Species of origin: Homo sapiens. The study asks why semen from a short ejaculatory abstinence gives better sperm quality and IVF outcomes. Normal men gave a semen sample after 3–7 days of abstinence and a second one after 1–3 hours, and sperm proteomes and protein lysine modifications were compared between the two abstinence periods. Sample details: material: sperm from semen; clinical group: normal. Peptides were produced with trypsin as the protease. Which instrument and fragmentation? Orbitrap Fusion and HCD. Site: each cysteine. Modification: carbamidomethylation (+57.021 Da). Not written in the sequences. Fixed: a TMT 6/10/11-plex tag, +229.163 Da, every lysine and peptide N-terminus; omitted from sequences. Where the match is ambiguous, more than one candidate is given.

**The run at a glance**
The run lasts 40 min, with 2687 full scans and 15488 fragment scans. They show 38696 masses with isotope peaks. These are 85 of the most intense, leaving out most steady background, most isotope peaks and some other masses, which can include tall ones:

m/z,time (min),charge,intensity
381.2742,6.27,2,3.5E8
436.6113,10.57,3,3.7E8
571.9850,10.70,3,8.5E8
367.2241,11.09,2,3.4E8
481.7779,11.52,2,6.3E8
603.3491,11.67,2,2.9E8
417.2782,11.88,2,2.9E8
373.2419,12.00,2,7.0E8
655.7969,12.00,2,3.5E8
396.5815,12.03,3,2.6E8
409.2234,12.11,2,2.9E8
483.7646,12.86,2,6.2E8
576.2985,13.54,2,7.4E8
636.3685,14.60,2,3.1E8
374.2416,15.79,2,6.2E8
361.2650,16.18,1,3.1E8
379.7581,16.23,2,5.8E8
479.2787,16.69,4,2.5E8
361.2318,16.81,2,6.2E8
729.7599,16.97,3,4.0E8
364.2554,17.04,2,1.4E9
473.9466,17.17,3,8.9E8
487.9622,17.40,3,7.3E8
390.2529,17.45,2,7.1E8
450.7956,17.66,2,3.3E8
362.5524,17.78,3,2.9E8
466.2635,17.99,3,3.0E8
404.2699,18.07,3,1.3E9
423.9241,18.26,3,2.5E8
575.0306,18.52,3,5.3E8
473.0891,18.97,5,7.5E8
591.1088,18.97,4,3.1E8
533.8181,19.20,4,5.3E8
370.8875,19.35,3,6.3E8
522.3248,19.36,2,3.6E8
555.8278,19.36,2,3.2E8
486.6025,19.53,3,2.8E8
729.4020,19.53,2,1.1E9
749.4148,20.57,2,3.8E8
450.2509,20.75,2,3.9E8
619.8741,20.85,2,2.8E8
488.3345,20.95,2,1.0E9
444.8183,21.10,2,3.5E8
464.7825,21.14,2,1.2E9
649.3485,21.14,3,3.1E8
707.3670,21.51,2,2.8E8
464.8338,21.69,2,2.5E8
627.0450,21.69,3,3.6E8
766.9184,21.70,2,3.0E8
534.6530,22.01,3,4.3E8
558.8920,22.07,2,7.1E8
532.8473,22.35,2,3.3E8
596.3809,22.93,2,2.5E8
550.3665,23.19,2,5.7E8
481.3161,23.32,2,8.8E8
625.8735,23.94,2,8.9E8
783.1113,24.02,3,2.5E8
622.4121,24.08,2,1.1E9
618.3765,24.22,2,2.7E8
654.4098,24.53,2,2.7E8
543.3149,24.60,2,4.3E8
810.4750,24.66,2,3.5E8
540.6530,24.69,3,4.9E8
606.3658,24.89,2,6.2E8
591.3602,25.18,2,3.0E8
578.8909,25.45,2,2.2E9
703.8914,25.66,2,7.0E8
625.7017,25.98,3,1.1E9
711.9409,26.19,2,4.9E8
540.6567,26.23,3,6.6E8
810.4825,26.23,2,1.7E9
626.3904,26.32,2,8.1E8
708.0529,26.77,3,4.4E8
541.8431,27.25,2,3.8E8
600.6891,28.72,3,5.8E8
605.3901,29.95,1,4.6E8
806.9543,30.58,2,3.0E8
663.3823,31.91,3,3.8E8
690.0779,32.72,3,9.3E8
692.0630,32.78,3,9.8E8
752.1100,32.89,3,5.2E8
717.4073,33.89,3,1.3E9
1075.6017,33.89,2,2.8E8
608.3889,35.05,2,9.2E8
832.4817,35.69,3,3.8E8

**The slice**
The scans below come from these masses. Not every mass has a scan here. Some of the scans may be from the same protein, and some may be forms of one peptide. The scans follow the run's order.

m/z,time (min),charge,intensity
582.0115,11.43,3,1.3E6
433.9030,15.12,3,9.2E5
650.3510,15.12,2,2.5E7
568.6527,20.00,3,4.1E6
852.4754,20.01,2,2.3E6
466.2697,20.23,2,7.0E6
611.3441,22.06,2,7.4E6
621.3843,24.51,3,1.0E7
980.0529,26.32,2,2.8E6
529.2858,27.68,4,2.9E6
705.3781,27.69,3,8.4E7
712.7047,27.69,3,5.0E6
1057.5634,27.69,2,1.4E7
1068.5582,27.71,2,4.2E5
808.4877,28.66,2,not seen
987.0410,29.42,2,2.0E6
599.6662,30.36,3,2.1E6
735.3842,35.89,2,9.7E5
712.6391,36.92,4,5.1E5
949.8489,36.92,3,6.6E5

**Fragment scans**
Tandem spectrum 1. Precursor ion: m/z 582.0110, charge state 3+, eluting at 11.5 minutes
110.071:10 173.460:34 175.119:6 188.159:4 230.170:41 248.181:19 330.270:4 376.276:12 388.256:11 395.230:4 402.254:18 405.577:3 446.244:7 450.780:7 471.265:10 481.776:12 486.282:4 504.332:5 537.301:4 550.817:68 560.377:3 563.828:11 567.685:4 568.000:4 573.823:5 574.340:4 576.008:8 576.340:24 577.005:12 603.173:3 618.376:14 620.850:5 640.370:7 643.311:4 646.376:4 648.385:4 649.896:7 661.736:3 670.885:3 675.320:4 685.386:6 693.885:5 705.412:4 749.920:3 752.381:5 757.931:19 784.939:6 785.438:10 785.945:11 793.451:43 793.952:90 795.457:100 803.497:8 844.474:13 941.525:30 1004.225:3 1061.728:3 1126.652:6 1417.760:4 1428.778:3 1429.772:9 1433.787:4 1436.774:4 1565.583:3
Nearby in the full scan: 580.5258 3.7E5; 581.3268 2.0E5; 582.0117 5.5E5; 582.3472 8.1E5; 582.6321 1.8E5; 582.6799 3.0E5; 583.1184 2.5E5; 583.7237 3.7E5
Peak identities: y1 +K at 376.28, y2 +Q at 504.33, y3 +N at 618.38, y5 +PE at 844.47, y6 +P at 941.53, y6^2 at 471.27, y7^2 +K at 649.90, b2 +SE at 446.24, b3 +K at 803.50, b3^2 at 402.25, b4^2 +P at 450.78, b6 +PE at 1126.65, b6^2 at 563.83, b7^2 +N at 620.85, y8-18^2 at 705.41, precursor-18^3 at 576.01, precursor-17^3 at 576.34, whole tag at 230.17
Assignment: SEKPPENQK
Posterior probability: 0.99
Next best: none found
Source protein: IQ domain-containing protein F1 (IQCF1, Q8N6M8)

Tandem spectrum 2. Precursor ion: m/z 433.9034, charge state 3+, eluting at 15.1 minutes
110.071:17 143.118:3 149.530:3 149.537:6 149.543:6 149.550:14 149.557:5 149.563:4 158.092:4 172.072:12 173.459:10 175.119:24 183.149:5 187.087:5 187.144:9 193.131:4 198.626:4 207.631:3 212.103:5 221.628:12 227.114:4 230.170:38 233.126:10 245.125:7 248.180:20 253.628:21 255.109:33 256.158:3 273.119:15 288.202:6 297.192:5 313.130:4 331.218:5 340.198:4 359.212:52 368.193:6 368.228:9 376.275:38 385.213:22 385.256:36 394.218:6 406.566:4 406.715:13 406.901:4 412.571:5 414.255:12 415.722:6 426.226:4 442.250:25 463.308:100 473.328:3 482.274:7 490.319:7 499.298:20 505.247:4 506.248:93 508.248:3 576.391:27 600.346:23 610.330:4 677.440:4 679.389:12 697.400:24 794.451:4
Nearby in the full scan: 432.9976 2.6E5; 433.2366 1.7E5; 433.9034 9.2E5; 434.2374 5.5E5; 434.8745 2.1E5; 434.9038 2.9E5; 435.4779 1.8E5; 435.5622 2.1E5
Peak identities: y1 +R at 175.12, y2 +I at 288.20, y3 +P at 385.26, y3^2 at 193.13, y4 +N at 499.30, y5 +T at 600.35, y6 +P at 697.40, y7 +P at 794.45, b1 +E at 359.21, b2 +M[+15.9949] at 506.25, y1-17 at 158.09, y3-17 at 368.23, y4-17 at 482.27, y6-18 at 679.39, y6-18^2 at 340.20, b2-64 at 442.25, a1 at 331.22, precursor-64^3 at 412.57, whole tag at 230.17
Assignment: EM[+15.9949]PPTNPIR
Posterior probability: 0.99
Next best: none found
Source protein: 14-3-3 protein sigma (SFN, P31947)

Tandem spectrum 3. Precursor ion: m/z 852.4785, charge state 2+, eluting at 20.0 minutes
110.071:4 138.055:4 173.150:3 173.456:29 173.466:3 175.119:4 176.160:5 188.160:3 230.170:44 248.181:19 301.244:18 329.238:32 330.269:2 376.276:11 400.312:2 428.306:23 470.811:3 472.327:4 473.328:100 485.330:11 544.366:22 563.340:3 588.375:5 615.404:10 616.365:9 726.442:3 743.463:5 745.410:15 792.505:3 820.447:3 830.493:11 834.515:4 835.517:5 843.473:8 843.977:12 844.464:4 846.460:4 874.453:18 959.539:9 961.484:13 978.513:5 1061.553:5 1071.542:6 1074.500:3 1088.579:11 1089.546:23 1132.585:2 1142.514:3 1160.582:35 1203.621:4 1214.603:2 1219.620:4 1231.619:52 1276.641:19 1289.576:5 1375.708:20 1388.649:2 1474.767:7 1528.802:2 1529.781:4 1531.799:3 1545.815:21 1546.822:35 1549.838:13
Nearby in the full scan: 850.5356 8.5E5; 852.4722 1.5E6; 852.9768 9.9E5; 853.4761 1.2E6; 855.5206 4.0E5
Peak identities: y1 +K at 376.28, y2 +P at 473.33, y3 +A at 544.37, y4 +A at 615.40, y5 +Q at 743.46, y6 +S at 830.49, y7 +E at 959.54, y8 +E at 1088.58, y9 +M at 1219.62, y10 +G at 1276.64, y11 +V at 1375.71, b1 +V at 329.24, b2 +V at 428.31, b3 +G at 485.33, b4 +M at 616.37, b5 +E at 745.41, b6 +E at 874.45, b7 +S at 961.48, b8 +Q at 1089.55, b9 +A at 1160.58, b10 +A at 1231.62, y5-17 at 726.44, b8-18 at 1071.54, b10-17 at 1214.60, a1 at 301.24, a2 at 400.31, a4 at 588.38, a6 at 846.46, a8 at 1061.55, a9 at 1132.59, a10 at 1203.62, precursor-18^2 at 843.47, whole tag at 230.17, precursor-18^2 iso1 at 843.98
Assignment: VVGMEESQAAPK
Posterior probability: 0.99
Next best: none found
Source protein: Protein phosphatase Slingshot homolog 3 (SSH3, Q8TE77)

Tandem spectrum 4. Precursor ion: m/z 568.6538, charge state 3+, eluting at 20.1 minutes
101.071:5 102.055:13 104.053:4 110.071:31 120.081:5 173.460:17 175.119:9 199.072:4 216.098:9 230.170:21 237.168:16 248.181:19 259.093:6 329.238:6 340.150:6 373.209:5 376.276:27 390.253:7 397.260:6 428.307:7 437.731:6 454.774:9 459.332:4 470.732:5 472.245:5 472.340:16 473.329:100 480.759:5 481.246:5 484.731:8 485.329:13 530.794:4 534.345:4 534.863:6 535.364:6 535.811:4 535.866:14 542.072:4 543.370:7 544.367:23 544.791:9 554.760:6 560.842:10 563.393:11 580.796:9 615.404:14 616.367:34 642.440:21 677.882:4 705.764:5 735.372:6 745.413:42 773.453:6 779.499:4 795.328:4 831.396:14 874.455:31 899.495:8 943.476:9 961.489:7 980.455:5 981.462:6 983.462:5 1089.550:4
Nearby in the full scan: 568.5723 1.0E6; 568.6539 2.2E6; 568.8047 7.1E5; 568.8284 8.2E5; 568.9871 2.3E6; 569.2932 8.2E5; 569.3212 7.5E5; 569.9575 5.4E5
Same neutral mass as scan 3, at another charge and at about the same time. Recurring here: that scan's b5, b6, b7, b8, y1, y2, y3 and y4.
Peak identities: y1 +K at 376.28, y2 +P at 473.33, y2^2 at 237.17, y3 +A at 544.37, y4 +A at 615.40, y8^2 at 544.79, b1 +V at 329.24, b2 +V at 428.31, b3 +G at 485.33, b4 +M at 616.37, b5 +E at 745.41, b6 +E at 874.46, b7 +S at 961.49, b8 +Q at 1089.55, b7-18 at 943.48, int. SQ at 216.10, int. EE at 259.09, Imm-Q at 101.07, Imm-E at 102.06, Imm-M at 104.05, whole tag at 230.17
Assignment: VVGMEESQAAPK
Posterior probability: 0.99
Next best: none found
Source protein: Protein phosphatase Slingshot homolog 3 (SSH3, Q8TE77)

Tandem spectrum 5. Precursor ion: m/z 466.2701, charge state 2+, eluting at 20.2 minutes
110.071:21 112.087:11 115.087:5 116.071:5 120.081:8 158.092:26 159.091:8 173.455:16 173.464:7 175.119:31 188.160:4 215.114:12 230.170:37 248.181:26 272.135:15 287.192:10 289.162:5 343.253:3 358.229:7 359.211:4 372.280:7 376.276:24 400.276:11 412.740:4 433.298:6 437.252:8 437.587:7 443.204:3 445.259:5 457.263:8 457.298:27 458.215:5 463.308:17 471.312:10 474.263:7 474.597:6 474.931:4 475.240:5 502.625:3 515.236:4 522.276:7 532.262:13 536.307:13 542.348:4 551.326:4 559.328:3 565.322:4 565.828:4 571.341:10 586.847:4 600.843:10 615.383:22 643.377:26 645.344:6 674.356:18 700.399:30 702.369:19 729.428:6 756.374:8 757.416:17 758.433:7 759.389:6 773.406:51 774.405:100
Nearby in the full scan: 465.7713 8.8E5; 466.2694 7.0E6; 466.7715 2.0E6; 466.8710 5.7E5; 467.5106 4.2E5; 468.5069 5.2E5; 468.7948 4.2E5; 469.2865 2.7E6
Peak identities: y1 +R at 175.12, y3 +GG at 289.16, y4 +W at 475.24, y5 +G at 532.26, y6 +L at 645.34, b1 +G at 287.19, b2 +L at 400.28, b3 +G at 457.30, b4 +W at 643.38, b5 +G at 700.40, b6 +G at 757.42, y1-17 at 158.09, y2-17 at 215.11, y3-17 at 272.14, y4-17 at 458.22, y5-17 at 515.24, a2 at 372.28, a4 at 615.38, a6 at 729.43, precursor-18^2 at 457.26, Imm-R-17 at 112.09, Imm-W at 159.09, whole tag at 230.17
Assignment: GLGWGGR
Posterior probability: 0.99
Next best: none found
Source protein: Alpha-1,3/1,6-mannosyltransferase ALG2 (ALG2, Q9H553) (or a close relative)

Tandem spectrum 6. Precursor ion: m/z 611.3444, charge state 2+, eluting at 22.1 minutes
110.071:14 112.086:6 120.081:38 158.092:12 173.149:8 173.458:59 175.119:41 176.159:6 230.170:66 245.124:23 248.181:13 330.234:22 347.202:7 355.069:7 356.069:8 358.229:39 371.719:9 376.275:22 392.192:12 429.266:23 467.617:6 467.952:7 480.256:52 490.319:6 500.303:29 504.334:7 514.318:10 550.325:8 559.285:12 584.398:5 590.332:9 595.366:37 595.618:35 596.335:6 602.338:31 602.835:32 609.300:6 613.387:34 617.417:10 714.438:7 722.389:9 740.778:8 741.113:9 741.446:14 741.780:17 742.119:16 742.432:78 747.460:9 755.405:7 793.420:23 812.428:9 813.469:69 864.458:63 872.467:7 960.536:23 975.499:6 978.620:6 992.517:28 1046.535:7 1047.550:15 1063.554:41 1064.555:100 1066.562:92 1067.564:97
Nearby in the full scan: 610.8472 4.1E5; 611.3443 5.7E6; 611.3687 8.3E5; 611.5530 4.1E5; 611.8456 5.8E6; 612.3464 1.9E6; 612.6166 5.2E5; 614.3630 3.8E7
Peak identities: y1 +R at 175.12, y4 +AFS at 480.26, y5 +E at 609.30, y6 +L at 722.39, y7 +A at 793.42, y8 +A at 864.46, b1 +Q at 358.23, b2 +A at 429.27, b3 +A at 500.30, b4 +L at 613.39, b5 +E at 742.43, b6 +A at 813.47, b7 +F at 960.54, y1-17 at 158.09, y2-17 at 245.12, y3-17 at 392.19, a1 at 330.23, a5 at 714.44, precursor-18^2 at 602.34, precursor-17^2 at 602.84, Imm-R-17 at 112.09, Imm-F at 120.08, whole tag at 230.17
Assignment: QAALEAFSR
Posterior probability: 0.99
Next best: none found
Source protein: IQ domain-containing protein F1 (IQCF1, Q8N6M8)

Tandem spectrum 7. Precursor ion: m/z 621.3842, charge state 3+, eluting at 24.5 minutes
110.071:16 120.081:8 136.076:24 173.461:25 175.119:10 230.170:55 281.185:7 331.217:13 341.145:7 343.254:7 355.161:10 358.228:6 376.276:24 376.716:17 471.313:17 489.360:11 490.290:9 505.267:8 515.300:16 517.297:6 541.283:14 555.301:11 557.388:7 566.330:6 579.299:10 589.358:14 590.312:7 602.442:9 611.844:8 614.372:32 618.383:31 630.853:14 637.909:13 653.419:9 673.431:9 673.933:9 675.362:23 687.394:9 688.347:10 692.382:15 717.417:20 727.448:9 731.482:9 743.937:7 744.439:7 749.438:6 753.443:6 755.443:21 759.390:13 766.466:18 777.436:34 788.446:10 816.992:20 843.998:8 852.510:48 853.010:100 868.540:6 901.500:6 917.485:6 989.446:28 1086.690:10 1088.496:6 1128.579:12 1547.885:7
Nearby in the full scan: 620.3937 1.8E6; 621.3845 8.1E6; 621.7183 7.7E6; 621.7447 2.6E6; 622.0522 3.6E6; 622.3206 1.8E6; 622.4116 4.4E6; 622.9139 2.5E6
Peak identities: y1 +K at 376.28, y2 +L at 489.36, y3 +L at 602.44, y4 +E at 731.48, y7^2 +GKE at 637.91, y8^2 +A at 673.43, y9^2 +W at 766.47, b1 +T at 331.22, b2 +W at 517.30, b6^2 at 566.33, b7^2 +E at 630.85, b8^2 +L at 687.39, b9^2 +L at 743.94, whole tag at 230.17, y8^2 iso1 at 673.93, b9^2 iso1 at 744.44
Assignment: TWAGKEELLK
Posterior probability: 0.99
Next best: none found
Source protein: Proteasome adapter and scaffold protein ECM29 (ECPAS, Q5VYK3)

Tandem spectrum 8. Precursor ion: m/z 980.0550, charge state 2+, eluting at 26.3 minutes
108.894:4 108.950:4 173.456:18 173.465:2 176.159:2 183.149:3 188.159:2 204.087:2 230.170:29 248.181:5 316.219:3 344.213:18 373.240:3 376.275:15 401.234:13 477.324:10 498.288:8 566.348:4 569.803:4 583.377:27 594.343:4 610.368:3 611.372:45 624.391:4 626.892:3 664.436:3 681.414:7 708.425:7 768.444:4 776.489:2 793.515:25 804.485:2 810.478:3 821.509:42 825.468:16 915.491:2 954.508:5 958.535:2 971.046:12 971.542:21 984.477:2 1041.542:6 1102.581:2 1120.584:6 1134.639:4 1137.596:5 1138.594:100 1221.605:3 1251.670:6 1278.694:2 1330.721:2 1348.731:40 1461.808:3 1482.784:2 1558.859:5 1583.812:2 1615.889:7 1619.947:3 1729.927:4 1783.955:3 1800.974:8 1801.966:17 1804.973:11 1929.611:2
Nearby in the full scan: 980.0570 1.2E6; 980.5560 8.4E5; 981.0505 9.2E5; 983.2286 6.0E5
Peak identities: y1 +K at 376.28, y2 +T at 477.32, y3 +F at 624.39, y4 +G at 681.41, y5 +S at 768.44, y6 +G at 825.47, y7 +E at 954.51, y8 +S at 1041.54, y9 +P at 1138.59, y9^2 at 569.80, y10 +I at 1251.67, y11 +P at 1348.73, y12 +L at 1461.81, y13 +P at 1558.86, y14 +G at 1615.89, b1 +N at 344.21, b2 +G at 401.23, b3 +P at 498.29, b4 +L at 611.37, b5 +P at 708.43, b6 +I at 821.51, b9 +PSE at 1134.64, b11 +GS at 1278.69, b13 +GF at 1482.78, y9-18 at 1120.58, y11-18 at 1330.72, b4-17 at 594.34, b6-17 at 804.49, a1 at 316.22, a2 at 373.24, a4 at 583.38, a6 at 793.52, precursor-18^2 at 971.05, precursor-17^2 at 971.54, whole tag at 230.17
Assignment: NGPLPIPSEGSGFTK
Posterior probability: 0.99
Next best: none found
Source protein: Proteasome adapter and scaffold protein ECM29 (ECPAS, Q5VYK3)

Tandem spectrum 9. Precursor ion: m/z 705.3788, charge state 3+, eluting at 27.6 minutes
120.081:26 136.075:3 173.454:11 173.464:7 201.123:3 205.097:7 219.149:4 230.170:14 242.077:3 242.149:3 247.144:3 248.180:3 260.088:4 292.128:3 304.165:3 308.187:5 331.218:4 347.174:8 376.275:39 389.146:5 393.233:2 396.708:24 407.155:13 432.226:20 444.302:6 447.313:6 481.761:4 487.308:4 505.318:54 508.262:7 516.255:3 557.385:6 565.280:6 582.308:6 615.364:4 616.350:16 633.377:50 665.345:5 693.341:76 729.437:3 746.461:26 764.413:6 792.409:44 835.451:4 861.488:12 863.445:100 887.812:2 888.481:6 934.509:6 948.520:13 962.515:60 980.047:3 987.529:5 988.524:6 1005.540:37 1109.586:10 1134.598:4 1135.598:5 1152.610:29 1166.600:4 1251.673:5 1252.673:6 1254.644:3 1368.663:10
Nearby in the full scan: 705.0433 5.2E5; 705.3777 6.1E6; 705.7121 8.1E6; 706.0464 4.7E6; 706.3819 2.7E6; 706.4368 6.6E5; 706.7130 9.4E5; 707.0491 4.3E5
Peak identities: y1 +K at 376.28, y2 +E at 505.32, y3 +Q at 633.38, y4 +L at 746.46, y5 +D at 861.49, y6 +S at 948.52, y7 +G at 1005.54, y8 +F at 1152.61, y9 +V at 1251.67, b1 +Y at 393.23, b2 +D at 508.26, b3 +G at 565.28, b4 +Q at 693.34, b5 +V at 792.41, b6 +A at 863.45, b7 +V at 962.52, b8 +F at 1109.59, b9 +G at 1166.60, b11 +SD at 1368.66, y2-18 at 487.31, y3-18 at 615.36, y3-17 at 616.35, y3-18^2 at 308.19, y4-17 at 729.44, y7-18 at 987.53, y7-17 at 988.52, y8-18 at 1134.60, a4 at 665.35, a5 at 764.41, a6 at 835.45, int. FG at 205.10, int. VF-28 at 219.15, int. GSD-18 at 242.08, int. LQ at 242.15, int. VF at 247.14, int. GSD at 260.09, int. FGS at 292.13, int. VFG at 304.17, int. FGSD at 407.16, Imm-F at 120.08, Imm-Y at 136.08, whole tag at 230.17, y8-18 iso1 at 1135.60, y9 iso1 at 1252.67
Assignment: YDGQVAVFGSDLQEK
Posterior probability: 0.99
Next best: none found
Source protein: Ubiquitin-like modifier-activating enzyme 1 (UBA1, P22314)

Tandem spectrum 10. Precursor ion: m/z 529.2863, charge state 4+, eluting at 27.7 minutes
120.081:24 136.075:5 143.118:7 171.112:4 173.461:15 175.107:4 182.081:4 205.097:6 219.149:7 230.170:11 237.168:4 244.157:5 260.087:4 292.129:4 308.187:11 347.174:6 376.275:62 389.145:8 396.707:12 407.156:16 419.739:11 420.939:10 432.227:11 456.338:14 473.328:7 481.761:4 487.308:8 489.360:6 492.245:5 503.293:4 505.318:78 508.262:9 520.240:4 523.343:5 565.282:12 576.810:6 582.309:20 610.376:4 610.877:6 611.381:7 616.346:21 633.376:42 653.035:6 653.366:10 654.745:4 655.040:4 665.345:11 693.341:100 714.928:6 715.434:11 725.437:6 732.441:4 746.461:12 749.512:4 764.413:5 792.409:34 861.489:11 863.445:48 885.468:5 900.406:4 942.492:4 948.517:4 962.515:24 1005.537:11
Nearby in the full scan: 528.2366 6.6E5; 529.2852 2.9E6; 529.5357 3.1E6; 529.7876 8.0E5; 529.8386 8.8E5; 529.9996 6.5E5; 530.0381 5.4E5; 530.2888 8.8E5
The same neutral mass as scan 9, in a different charge state and at about the same time. Shared peaks include that scan's b7, y1, y2, y3, y4, y5, y6 and y7.
Peak identities: y1 +K at 376.28, y2 +E at 505.32, y3 +Q at 633.38, y4 +L at 746.46, y5 +D at 861.49, y6 +S at 948.52, y7 +G at 1005.54, y8^2 +F at 576.81, b2 +YD at 508.26, b3 +G at 565.28, b4 +Q at 693.34, b5 +V at 792.41, b6 +A at 863.45, b7 +V at 962.52, y2-18 at 487.31, y2-18^2 at 244.16, y3-17 at 616.35, y3-18^2 at 308.19, a4 at 665.35, a5 at 764.41, int. VA-28 at 143.12, int. VA at 171.11, int. FG at 205.10, int. GSD at 260.09, int. FGS at 292.13, int. FGSD at 407.16, Imm-F at 120.08, Imm-Y at 136.08, whole tag at 230.17
Assignment: YDGQVAVFGSDLQEK
Posterior probability: 0.99
Next best: none found
Source protein: Ubiquitin-like modifier-activating enzyme 1 (UBA1, P22314)

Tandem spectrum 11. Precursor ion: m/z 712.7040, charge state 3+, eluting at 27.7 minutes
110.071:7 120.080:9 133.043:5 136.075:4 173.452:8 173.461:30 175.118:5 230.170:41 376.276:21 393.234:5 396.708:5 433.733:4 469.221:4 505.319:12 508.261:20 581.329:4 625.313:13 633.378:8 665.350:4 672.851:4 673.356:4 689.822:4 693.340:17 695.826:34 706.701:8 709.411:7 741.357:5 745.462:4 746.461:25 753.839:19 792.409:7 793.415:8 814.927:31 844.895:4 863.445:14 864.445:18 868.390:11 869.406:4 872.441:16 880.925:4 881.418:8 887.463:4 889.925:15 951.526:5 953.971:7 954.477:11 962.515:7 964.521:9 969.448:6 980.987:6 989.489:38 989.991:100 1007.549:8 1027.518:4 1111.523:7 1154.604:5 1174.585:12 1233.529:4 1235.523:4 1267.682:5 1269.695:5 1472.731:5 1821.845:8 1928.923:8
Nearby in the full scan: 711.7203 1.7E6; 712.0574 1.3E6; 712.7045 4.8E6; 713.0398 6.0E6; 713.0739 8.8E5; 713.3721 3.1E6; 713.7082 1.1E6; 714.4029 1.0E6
Against scan 10, this peptide measures about 21.97 Da heavier. The peaks in common include scan 10's b4, b5, b6, b7, y1, y2, y3 and y4. Moved by the same mass: that scan's y7 to 1027.52.
Peak identities: y1 +K at 376.28, y2 +E at 505.32, y3 +Q at 633.38, y4 +L at 746.46, y7 +GSD[+21.9819] at 1027.52, y8 +F at 1174.59, y10^2 +AV at 672.85, y13^2 +GQV at 814.93, y14^2 +D at 872.44, b1 +Y at 393.23, b2 +D at 508.26, b4 +GQ at 693.34, b5 +V at 792.41, b6 +A at 863.45, b7 +V at 962.52, a4 at 665.35, precursor-18^3 at 706.70, Imm-F at 120.08, Imm-Y at 136.08, whole tag at 230.17, y10^2 iso1 at 673.36
Assignment: YDGQVAVFGSDLQEK and a sodium ion in place of a proton (+21.982 Da), position not fixed by the fragments
Posterior probability: 0.90
Next best: none found
Source protein: Ubiquitin-like modifier-activating enzyme 1 (UBA1, P22314)

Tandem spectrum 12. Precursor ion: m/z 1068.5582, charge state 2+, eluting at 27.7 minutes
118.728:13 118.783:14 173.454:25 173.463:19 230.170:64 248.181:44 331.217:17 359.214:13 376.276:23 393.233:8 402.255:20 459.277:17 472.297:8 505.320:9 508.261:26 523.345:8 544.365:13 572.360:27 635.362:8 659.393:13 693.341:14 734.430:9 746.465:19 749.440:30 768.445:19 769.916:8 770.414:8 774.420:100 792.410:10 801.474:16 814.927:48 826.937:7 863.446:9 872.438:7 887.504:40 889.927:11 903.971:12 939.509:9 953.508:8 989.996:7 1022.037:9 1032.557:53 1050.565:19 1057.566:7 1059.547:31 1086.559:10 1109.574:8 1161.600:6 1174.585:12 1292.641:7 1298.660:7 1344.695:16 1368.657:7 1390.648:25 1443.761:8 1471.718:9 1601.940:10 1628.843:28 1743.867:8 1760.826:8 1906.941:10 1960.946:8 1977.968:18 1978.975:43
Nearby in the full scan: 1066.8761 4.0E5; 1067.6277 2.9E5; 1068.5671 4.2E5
Same neutral mass as scan 11, in a different charge state and at about the same time. Recurring here: scan 11's b5, b6, y1, y2, y4, y8, y13^2 and y14^2.
Peak identities: y1 +K at 376.28, y2 +E at 505.32, y4 +LQ at 746.47, y8 at 1174.59, y10 +AV at 1344.70, y11 +V at 1443.76, y13 +GQ at 1628.84, y13^2 at 814.93, y14 +D at 1743.87, y14^2 at 872.44, b1 +Y at 393.23, b2 +D at 508.26, b4 +GQ at 693.34, b5 +V at 792.41, b6 +A at 863.45, b8 +VF at 1109.57, b11 +GSD[+21.9819] at 1390.65, b14 +LQE at 1760.83, precursor-18^2 at 1059.55, whole tag at 230.17
Assignment: YDGQVAVFGSDLQEK with a sodium ion in place of a proton (+21.982 Da); the site is not settled
Posterior probability: 0.90
Next best: none found
Source protein: Ubiquitin-like modifier-activating enzyme 1 (UBA1, P22314)

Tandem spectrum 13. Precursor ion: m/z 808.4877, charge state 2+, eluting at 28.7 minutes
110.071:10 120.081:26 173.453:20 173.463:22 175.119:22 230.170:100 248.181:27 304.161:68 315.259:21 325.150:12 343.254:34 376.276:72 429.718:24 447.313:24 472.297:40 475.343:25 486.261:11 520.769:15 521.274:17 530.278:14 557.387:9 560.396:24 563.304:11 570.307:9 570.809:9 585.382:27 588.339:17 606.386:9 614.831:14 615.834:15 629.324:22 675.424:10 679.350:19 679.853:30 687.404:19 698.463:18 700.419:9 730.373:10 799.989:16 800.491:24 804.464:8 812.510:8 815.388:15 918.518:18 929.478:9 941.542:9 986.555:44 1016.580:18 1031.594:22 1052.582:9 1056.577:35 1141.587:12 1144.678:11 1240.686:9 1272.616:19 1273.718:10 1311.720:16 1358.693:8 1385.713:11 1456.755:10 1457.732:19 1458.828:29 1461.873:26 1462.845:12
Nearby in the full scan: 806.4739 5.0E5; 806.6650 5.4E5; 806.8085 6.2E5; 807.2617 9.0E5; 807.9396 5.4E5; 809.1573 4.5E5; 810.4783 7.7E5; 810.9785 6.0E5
Peak identities: y1 +K at 376.28, y2 +A at 447.31, y3 +I at 560.40, y4 +D at 675.42, y5 +E at 804.46, y6 +N at 918.52, y7 +I at 1031.59, y8 +I at 1144.68, y9 +E at 1273.72, b1 +L at 343.25, b2 +E at 472.30, b3 +I at 585.38, b4 +I at 698.46, b5 +N at 812.51, b6 +E at 941.54, b7 +D at 1056.58, a1 at 315.26, a3 at 557.39, whole tag at 230.17
Assignment: LEIINEDIAK
Posterior probability: 0.99
Next best: none found
Source protein: Protein disulfide-isomerase A6 (PDIA6, Q15084)

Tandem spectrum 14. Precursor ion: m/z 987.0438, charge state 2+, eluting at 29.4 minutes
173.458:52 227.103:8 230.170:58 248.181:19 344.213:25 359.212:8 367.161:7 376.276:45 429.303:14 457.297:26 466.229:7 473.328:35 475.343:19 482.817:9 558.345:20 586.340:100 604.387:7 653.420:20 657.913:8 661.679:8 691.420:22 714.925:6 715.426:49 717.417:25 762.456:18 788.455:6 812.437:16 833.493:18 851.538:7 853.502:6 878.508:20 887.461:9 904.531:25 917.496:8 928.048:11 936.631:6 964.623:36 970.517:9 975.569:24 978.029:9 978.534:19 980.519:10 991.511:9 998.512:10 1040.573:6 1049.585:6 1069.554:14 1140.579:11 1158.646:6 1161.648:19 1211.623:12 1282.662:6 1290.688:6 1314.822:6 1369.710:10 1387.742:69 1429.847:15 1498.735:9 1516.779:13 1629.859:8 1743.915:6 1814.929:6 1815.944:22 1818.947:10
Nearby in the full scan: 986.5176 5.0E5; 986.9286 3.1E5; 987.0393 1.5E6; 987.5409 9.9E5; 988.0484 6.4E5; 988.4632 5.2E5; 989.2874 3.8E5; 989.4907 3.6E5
Peak identities: y1 +K at 376.28, y2 +V at 475.34, y3 +E at 604.39, y4 +S at 691.42, y5 +A at 762.46, y6 +A at 833.49, y7 +A at 904.53, y8 +A at 975.57, y9 +W at 1161.65, y10 +E at 1290.69, y11 +P at 1387.74, y12 +E at 1516.78, y13 +L at 1629.86, b1 +N at 344.21, b2 +L at 457.30, b3 +E at 586.34, b5 +PE at 812.44, b6 +W at 998.51, b7 +A at 1069.55, b8 +A at 1140.58, b9 +A at 1211.62, b10 +A at 1282.66, b12 +SE at 1498.74, a2 at 429.30, a3 at 558.35, a6 at 970.52, precursor-18^2 at 978.03, precursor-17^2 at 978.53, int. EP at 227.10, whole tag at 230.17
Assignment: NLEPEWAAAASEVK
Posterior probability: 0.99
Next best: none found
Source protein: Protein disulfide-isomerase A6 (PDIA6, Q15084)

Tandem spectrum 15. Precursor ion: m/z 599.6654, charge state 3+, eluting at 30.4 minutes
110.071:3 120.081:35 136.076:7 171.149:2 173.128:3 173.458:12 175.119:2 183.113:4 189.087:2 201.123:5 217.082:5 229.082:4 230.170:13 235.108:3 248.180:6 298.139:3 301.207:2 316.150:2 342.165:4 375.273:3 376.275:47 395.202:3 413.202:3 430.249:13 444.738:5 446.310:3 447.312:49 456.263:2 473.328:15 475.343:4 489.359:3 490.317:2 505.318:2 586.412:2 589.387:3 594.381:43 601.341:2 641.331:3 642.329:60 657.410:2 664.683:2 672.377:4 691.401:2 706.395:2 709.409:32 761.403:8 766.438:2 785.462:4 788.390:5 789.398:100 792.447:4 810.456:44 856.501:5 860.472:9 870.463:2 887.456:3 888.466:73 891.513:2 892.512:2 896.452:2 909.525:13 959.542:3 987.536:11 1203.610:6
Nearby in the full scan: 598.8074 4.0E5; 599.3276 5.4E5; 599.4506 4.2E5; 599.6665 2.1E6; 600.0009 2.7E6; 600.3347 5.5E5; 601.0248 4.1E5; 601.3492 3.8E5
Peak identities: y1 +K at 376.28, y2 +A at 447.31, y3 +F at 594.38, y4 +D at 709.41, y5 +T at 810.46, y6 +V at 909.53, b1 +A at 301.21, b2 +E at 430.25, b4 +PD at 642.33, b5 +F at 789.40, b6 +V at 888.47, b7 +V at 987.54, b9 +TD at 1203.61, y4-18 at 691.40, y5-18 at 792.45, y6-18 at 891.51, b6-18 at 870.46, a5 at 761.40, a6 at 860.47, a7 at 959.54, int. VT-28 at 173.13, int. VT-18 at 183.11, int. TD-28 at 189.09, int. VT at 201.12, int. TD at 217.08, int. VTD-18 at 298.14, int. VTD at 316.15, Imm-F at 120.08, whole tag at 230.17, y6-18 iso1 at 892.51
Assignment: AEPDFVVTDFAK
Posterior probability: 0.99
Next best: none found
Source protein: Ubiquitin-like modifier-activating enzyme 1 (UBA1, P22314)

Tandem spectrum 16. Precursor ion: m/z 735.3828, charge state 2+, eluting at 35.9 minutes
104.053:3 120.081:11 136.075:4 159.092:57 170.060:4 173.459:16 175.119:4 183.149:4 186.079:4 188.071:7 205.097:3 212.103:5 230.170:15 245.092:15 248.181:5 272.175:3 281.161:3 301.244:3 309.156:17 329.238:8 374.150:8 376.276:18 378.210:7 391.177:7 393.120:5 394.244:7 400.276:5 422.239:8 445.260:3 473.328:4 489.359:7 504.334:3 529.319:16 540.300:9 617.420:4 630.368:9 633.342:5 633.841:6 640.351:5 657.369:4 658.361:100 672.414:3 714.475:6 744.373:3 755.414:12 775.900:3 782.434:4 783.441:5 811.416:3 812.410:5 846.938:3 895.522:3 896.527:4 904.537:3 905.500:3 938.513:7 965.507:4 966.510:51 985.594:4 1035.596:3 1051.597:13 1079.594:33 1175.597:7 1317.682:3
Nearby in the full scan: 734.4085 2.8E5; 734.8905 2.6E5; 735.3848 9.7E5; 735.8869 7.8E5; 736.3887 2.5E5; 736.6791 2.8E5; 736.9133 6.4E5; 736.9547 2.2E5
Peak identities: y1 +W at 205.10, y2 +W at 391.18, y6 at 812.41, b1 +V at 329.24, b2 +A at 400.28, b3 +E at 529.32, b4 +E at 658.36, b5 +P at 755.41, b7 +PN at 966.51, b8 +L at 1079.59, b4-18 at 640.35, a1 at 301.24, a4 at 630.37, a7 at 938.51, a8 at 1051.60, int. PN at 212.10, int. PPN at 309.16, int. PPNL at 422.24, Imm-W at 159.09, whole tag at 230.17
Assignment: VAEEPPNLWW
Posterior probability: 0.99
Next best: none found
Source protein: F-box/LRR-repeat protein 18 (FBXL18, Q96ME1)

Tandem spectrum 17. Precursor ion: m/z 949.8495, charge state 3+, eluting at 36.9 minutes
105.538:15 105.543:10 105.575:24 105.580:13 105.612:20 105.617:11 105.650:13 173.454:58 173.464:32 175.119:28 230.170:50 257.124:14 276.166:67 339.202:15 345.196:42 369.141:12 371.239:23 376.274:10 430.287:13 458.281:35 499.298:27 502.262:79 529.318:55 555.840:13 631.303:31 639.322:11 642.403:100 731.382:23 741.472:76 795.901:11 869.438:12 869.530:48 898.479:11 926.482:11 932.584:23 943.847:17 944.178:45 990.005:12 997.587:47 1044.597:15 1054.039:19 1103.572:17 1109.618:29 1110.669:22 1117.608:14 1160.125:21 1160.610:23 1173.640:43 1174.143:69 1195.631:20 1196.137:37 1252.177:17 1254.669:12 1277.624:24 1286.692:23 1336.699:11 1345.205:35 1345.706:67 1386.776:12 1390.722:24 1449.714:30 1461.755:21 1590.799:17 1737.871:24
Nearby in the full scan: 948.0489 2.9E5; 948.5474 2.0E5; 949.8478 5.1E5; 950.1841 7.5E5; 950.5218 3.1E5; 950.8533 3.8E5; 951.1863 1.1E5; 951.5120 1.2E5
Peak identities: y1 +R at 175.12, y2 +T at 276.17, y4 +PE at 502.26, y5 +E at 631.30, y7 +KE at 1117.61, y8 +C at 1277.62, y8^2 at 639.32, y9 +L at 1390.72, y10 +A at 1461.76, y10^2 at 731.38, y11 +E at 1590.80, y11^2 at 795.90, y12 +F at 1737.87, y12^2 at 869.44, y14^2 +QL at 990.01, y15^2 +Q at 1054.04, y16^2 +V at 1103.57, y17^2 +L at 1160.13, y18^2 +A at 1195.63, y19^2 +I at 1252.18, b1 +D at 345.20, b2 +I at 458.28, b3 +A at 529.32, b4 +L at 642.40, b5 +V at 741.47, b6 +Q at 869.53, b7 +Q at 997.59, b8 +L at 1110.67, b10 +FE at 1386.78, b14^2 at 1044.60, b16^2 +EE at 1173.64, b18^2 +PE at 1286.69, a2 at 430.29, precursor-18^3 at 943.85, precursor-17^3 at 944.18, int. QQ at 257.12, whole tag at 230.17, b16^2 iso1 at 1174.14, y18^2 iso1 at 1196.14
Assignment: DIALVQQLFEALCKEEPETR
Posterior probability: 0.99
Next best: none found
Source protein: Proteasome adapter and scaffold protein ECM29 (ECPAS, Q5VYK3)

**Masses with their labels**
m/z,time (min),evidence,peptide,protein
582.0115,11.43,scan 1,SEKPPENQK,IQCF1
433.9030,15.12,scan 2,EM[+15.9949]PPTNPIR,SFN
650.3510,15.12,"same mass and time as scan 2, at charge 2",EM[+15.9949]PPTNPIR,SFN
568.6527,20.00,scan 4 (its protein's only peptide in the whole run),VVGMEESQAAPK,SSH3 (rests on one peptide)
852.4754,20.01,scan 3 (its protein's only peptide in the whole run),VVGMEESQAAPK,SSH3 (rests on one peptide)
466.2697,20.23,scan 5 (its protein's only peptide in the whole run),GLGWGGR,ALG2 (or a close relative) (rests on one peptide)
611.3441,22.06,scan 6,QAALEAFSR,IQCF1
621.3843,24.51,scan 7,TWAGKEELLK,ECPAS
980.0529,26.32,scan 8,NGPLPIPSEGSGFTK,ECPAS
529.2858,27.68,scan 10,YDGQVAVFGSDLQEK,UBA1
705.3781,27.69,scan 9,YDGQVAVFGSDLQEK,UBA1
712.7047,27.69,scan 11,YDGQVAVFGSDLQEK + a sodium ion in place of a proton (+21.982 Da) (site open),UBA1
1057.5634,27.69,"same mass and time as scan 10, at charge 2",YDGQVAVFGSDLQEK,UBA1
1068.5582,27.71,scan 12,YDGQVAVFGSDLQEK with a sodium ion in place of a proton (+21.982 Da); the site is not settled,UBA1
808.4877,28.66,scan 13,LEIINEDIAK,PDIA6
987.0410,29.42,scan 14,NLEPEWAAAASEVK,PDIA6
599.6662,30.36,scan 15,AEPDFVVTDFAK,UBA1
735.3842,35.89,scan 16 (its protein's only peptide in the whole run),VAEEPPNLWW,FBXL18 (rests on one peptide)
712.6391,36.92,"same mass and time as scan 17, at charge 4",DIALVQQLFEALCKEEPETR,ECPAS
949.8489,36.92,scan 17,DIALVQQLFEALCKEEPETR,ECPAS

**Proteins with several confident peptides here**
- Scans 1 and 6: 2 peptides of IQ domain-containing protein F1 (IQCF1, Q8N6M8). These scans cover residues 55-63 and 115-123 of its 205 residues.
- Scans 7, 8 and 17: 3 peptides of Proteasome adapter and scaffold protein ECM29 (ECPAS, Q5VYK3). These scans cover residues 437-456, 823-837 and 1581-1590 of its 1845 residues.
- Scans 9, 10, 11, 12 and 15: 2 peptides of Ubiquitin-like modifier-activating enzyme 1 (UBA1, P22314). These scans cover residues 311-322 and 451-465 of its 1058 residues.
- Scans 13 and 14: 2 peptides of Protein disulfide-isomerase A6 (PDIA6, Q15084). These scans cover residues 195-208 and 279-288 of its 440 residues.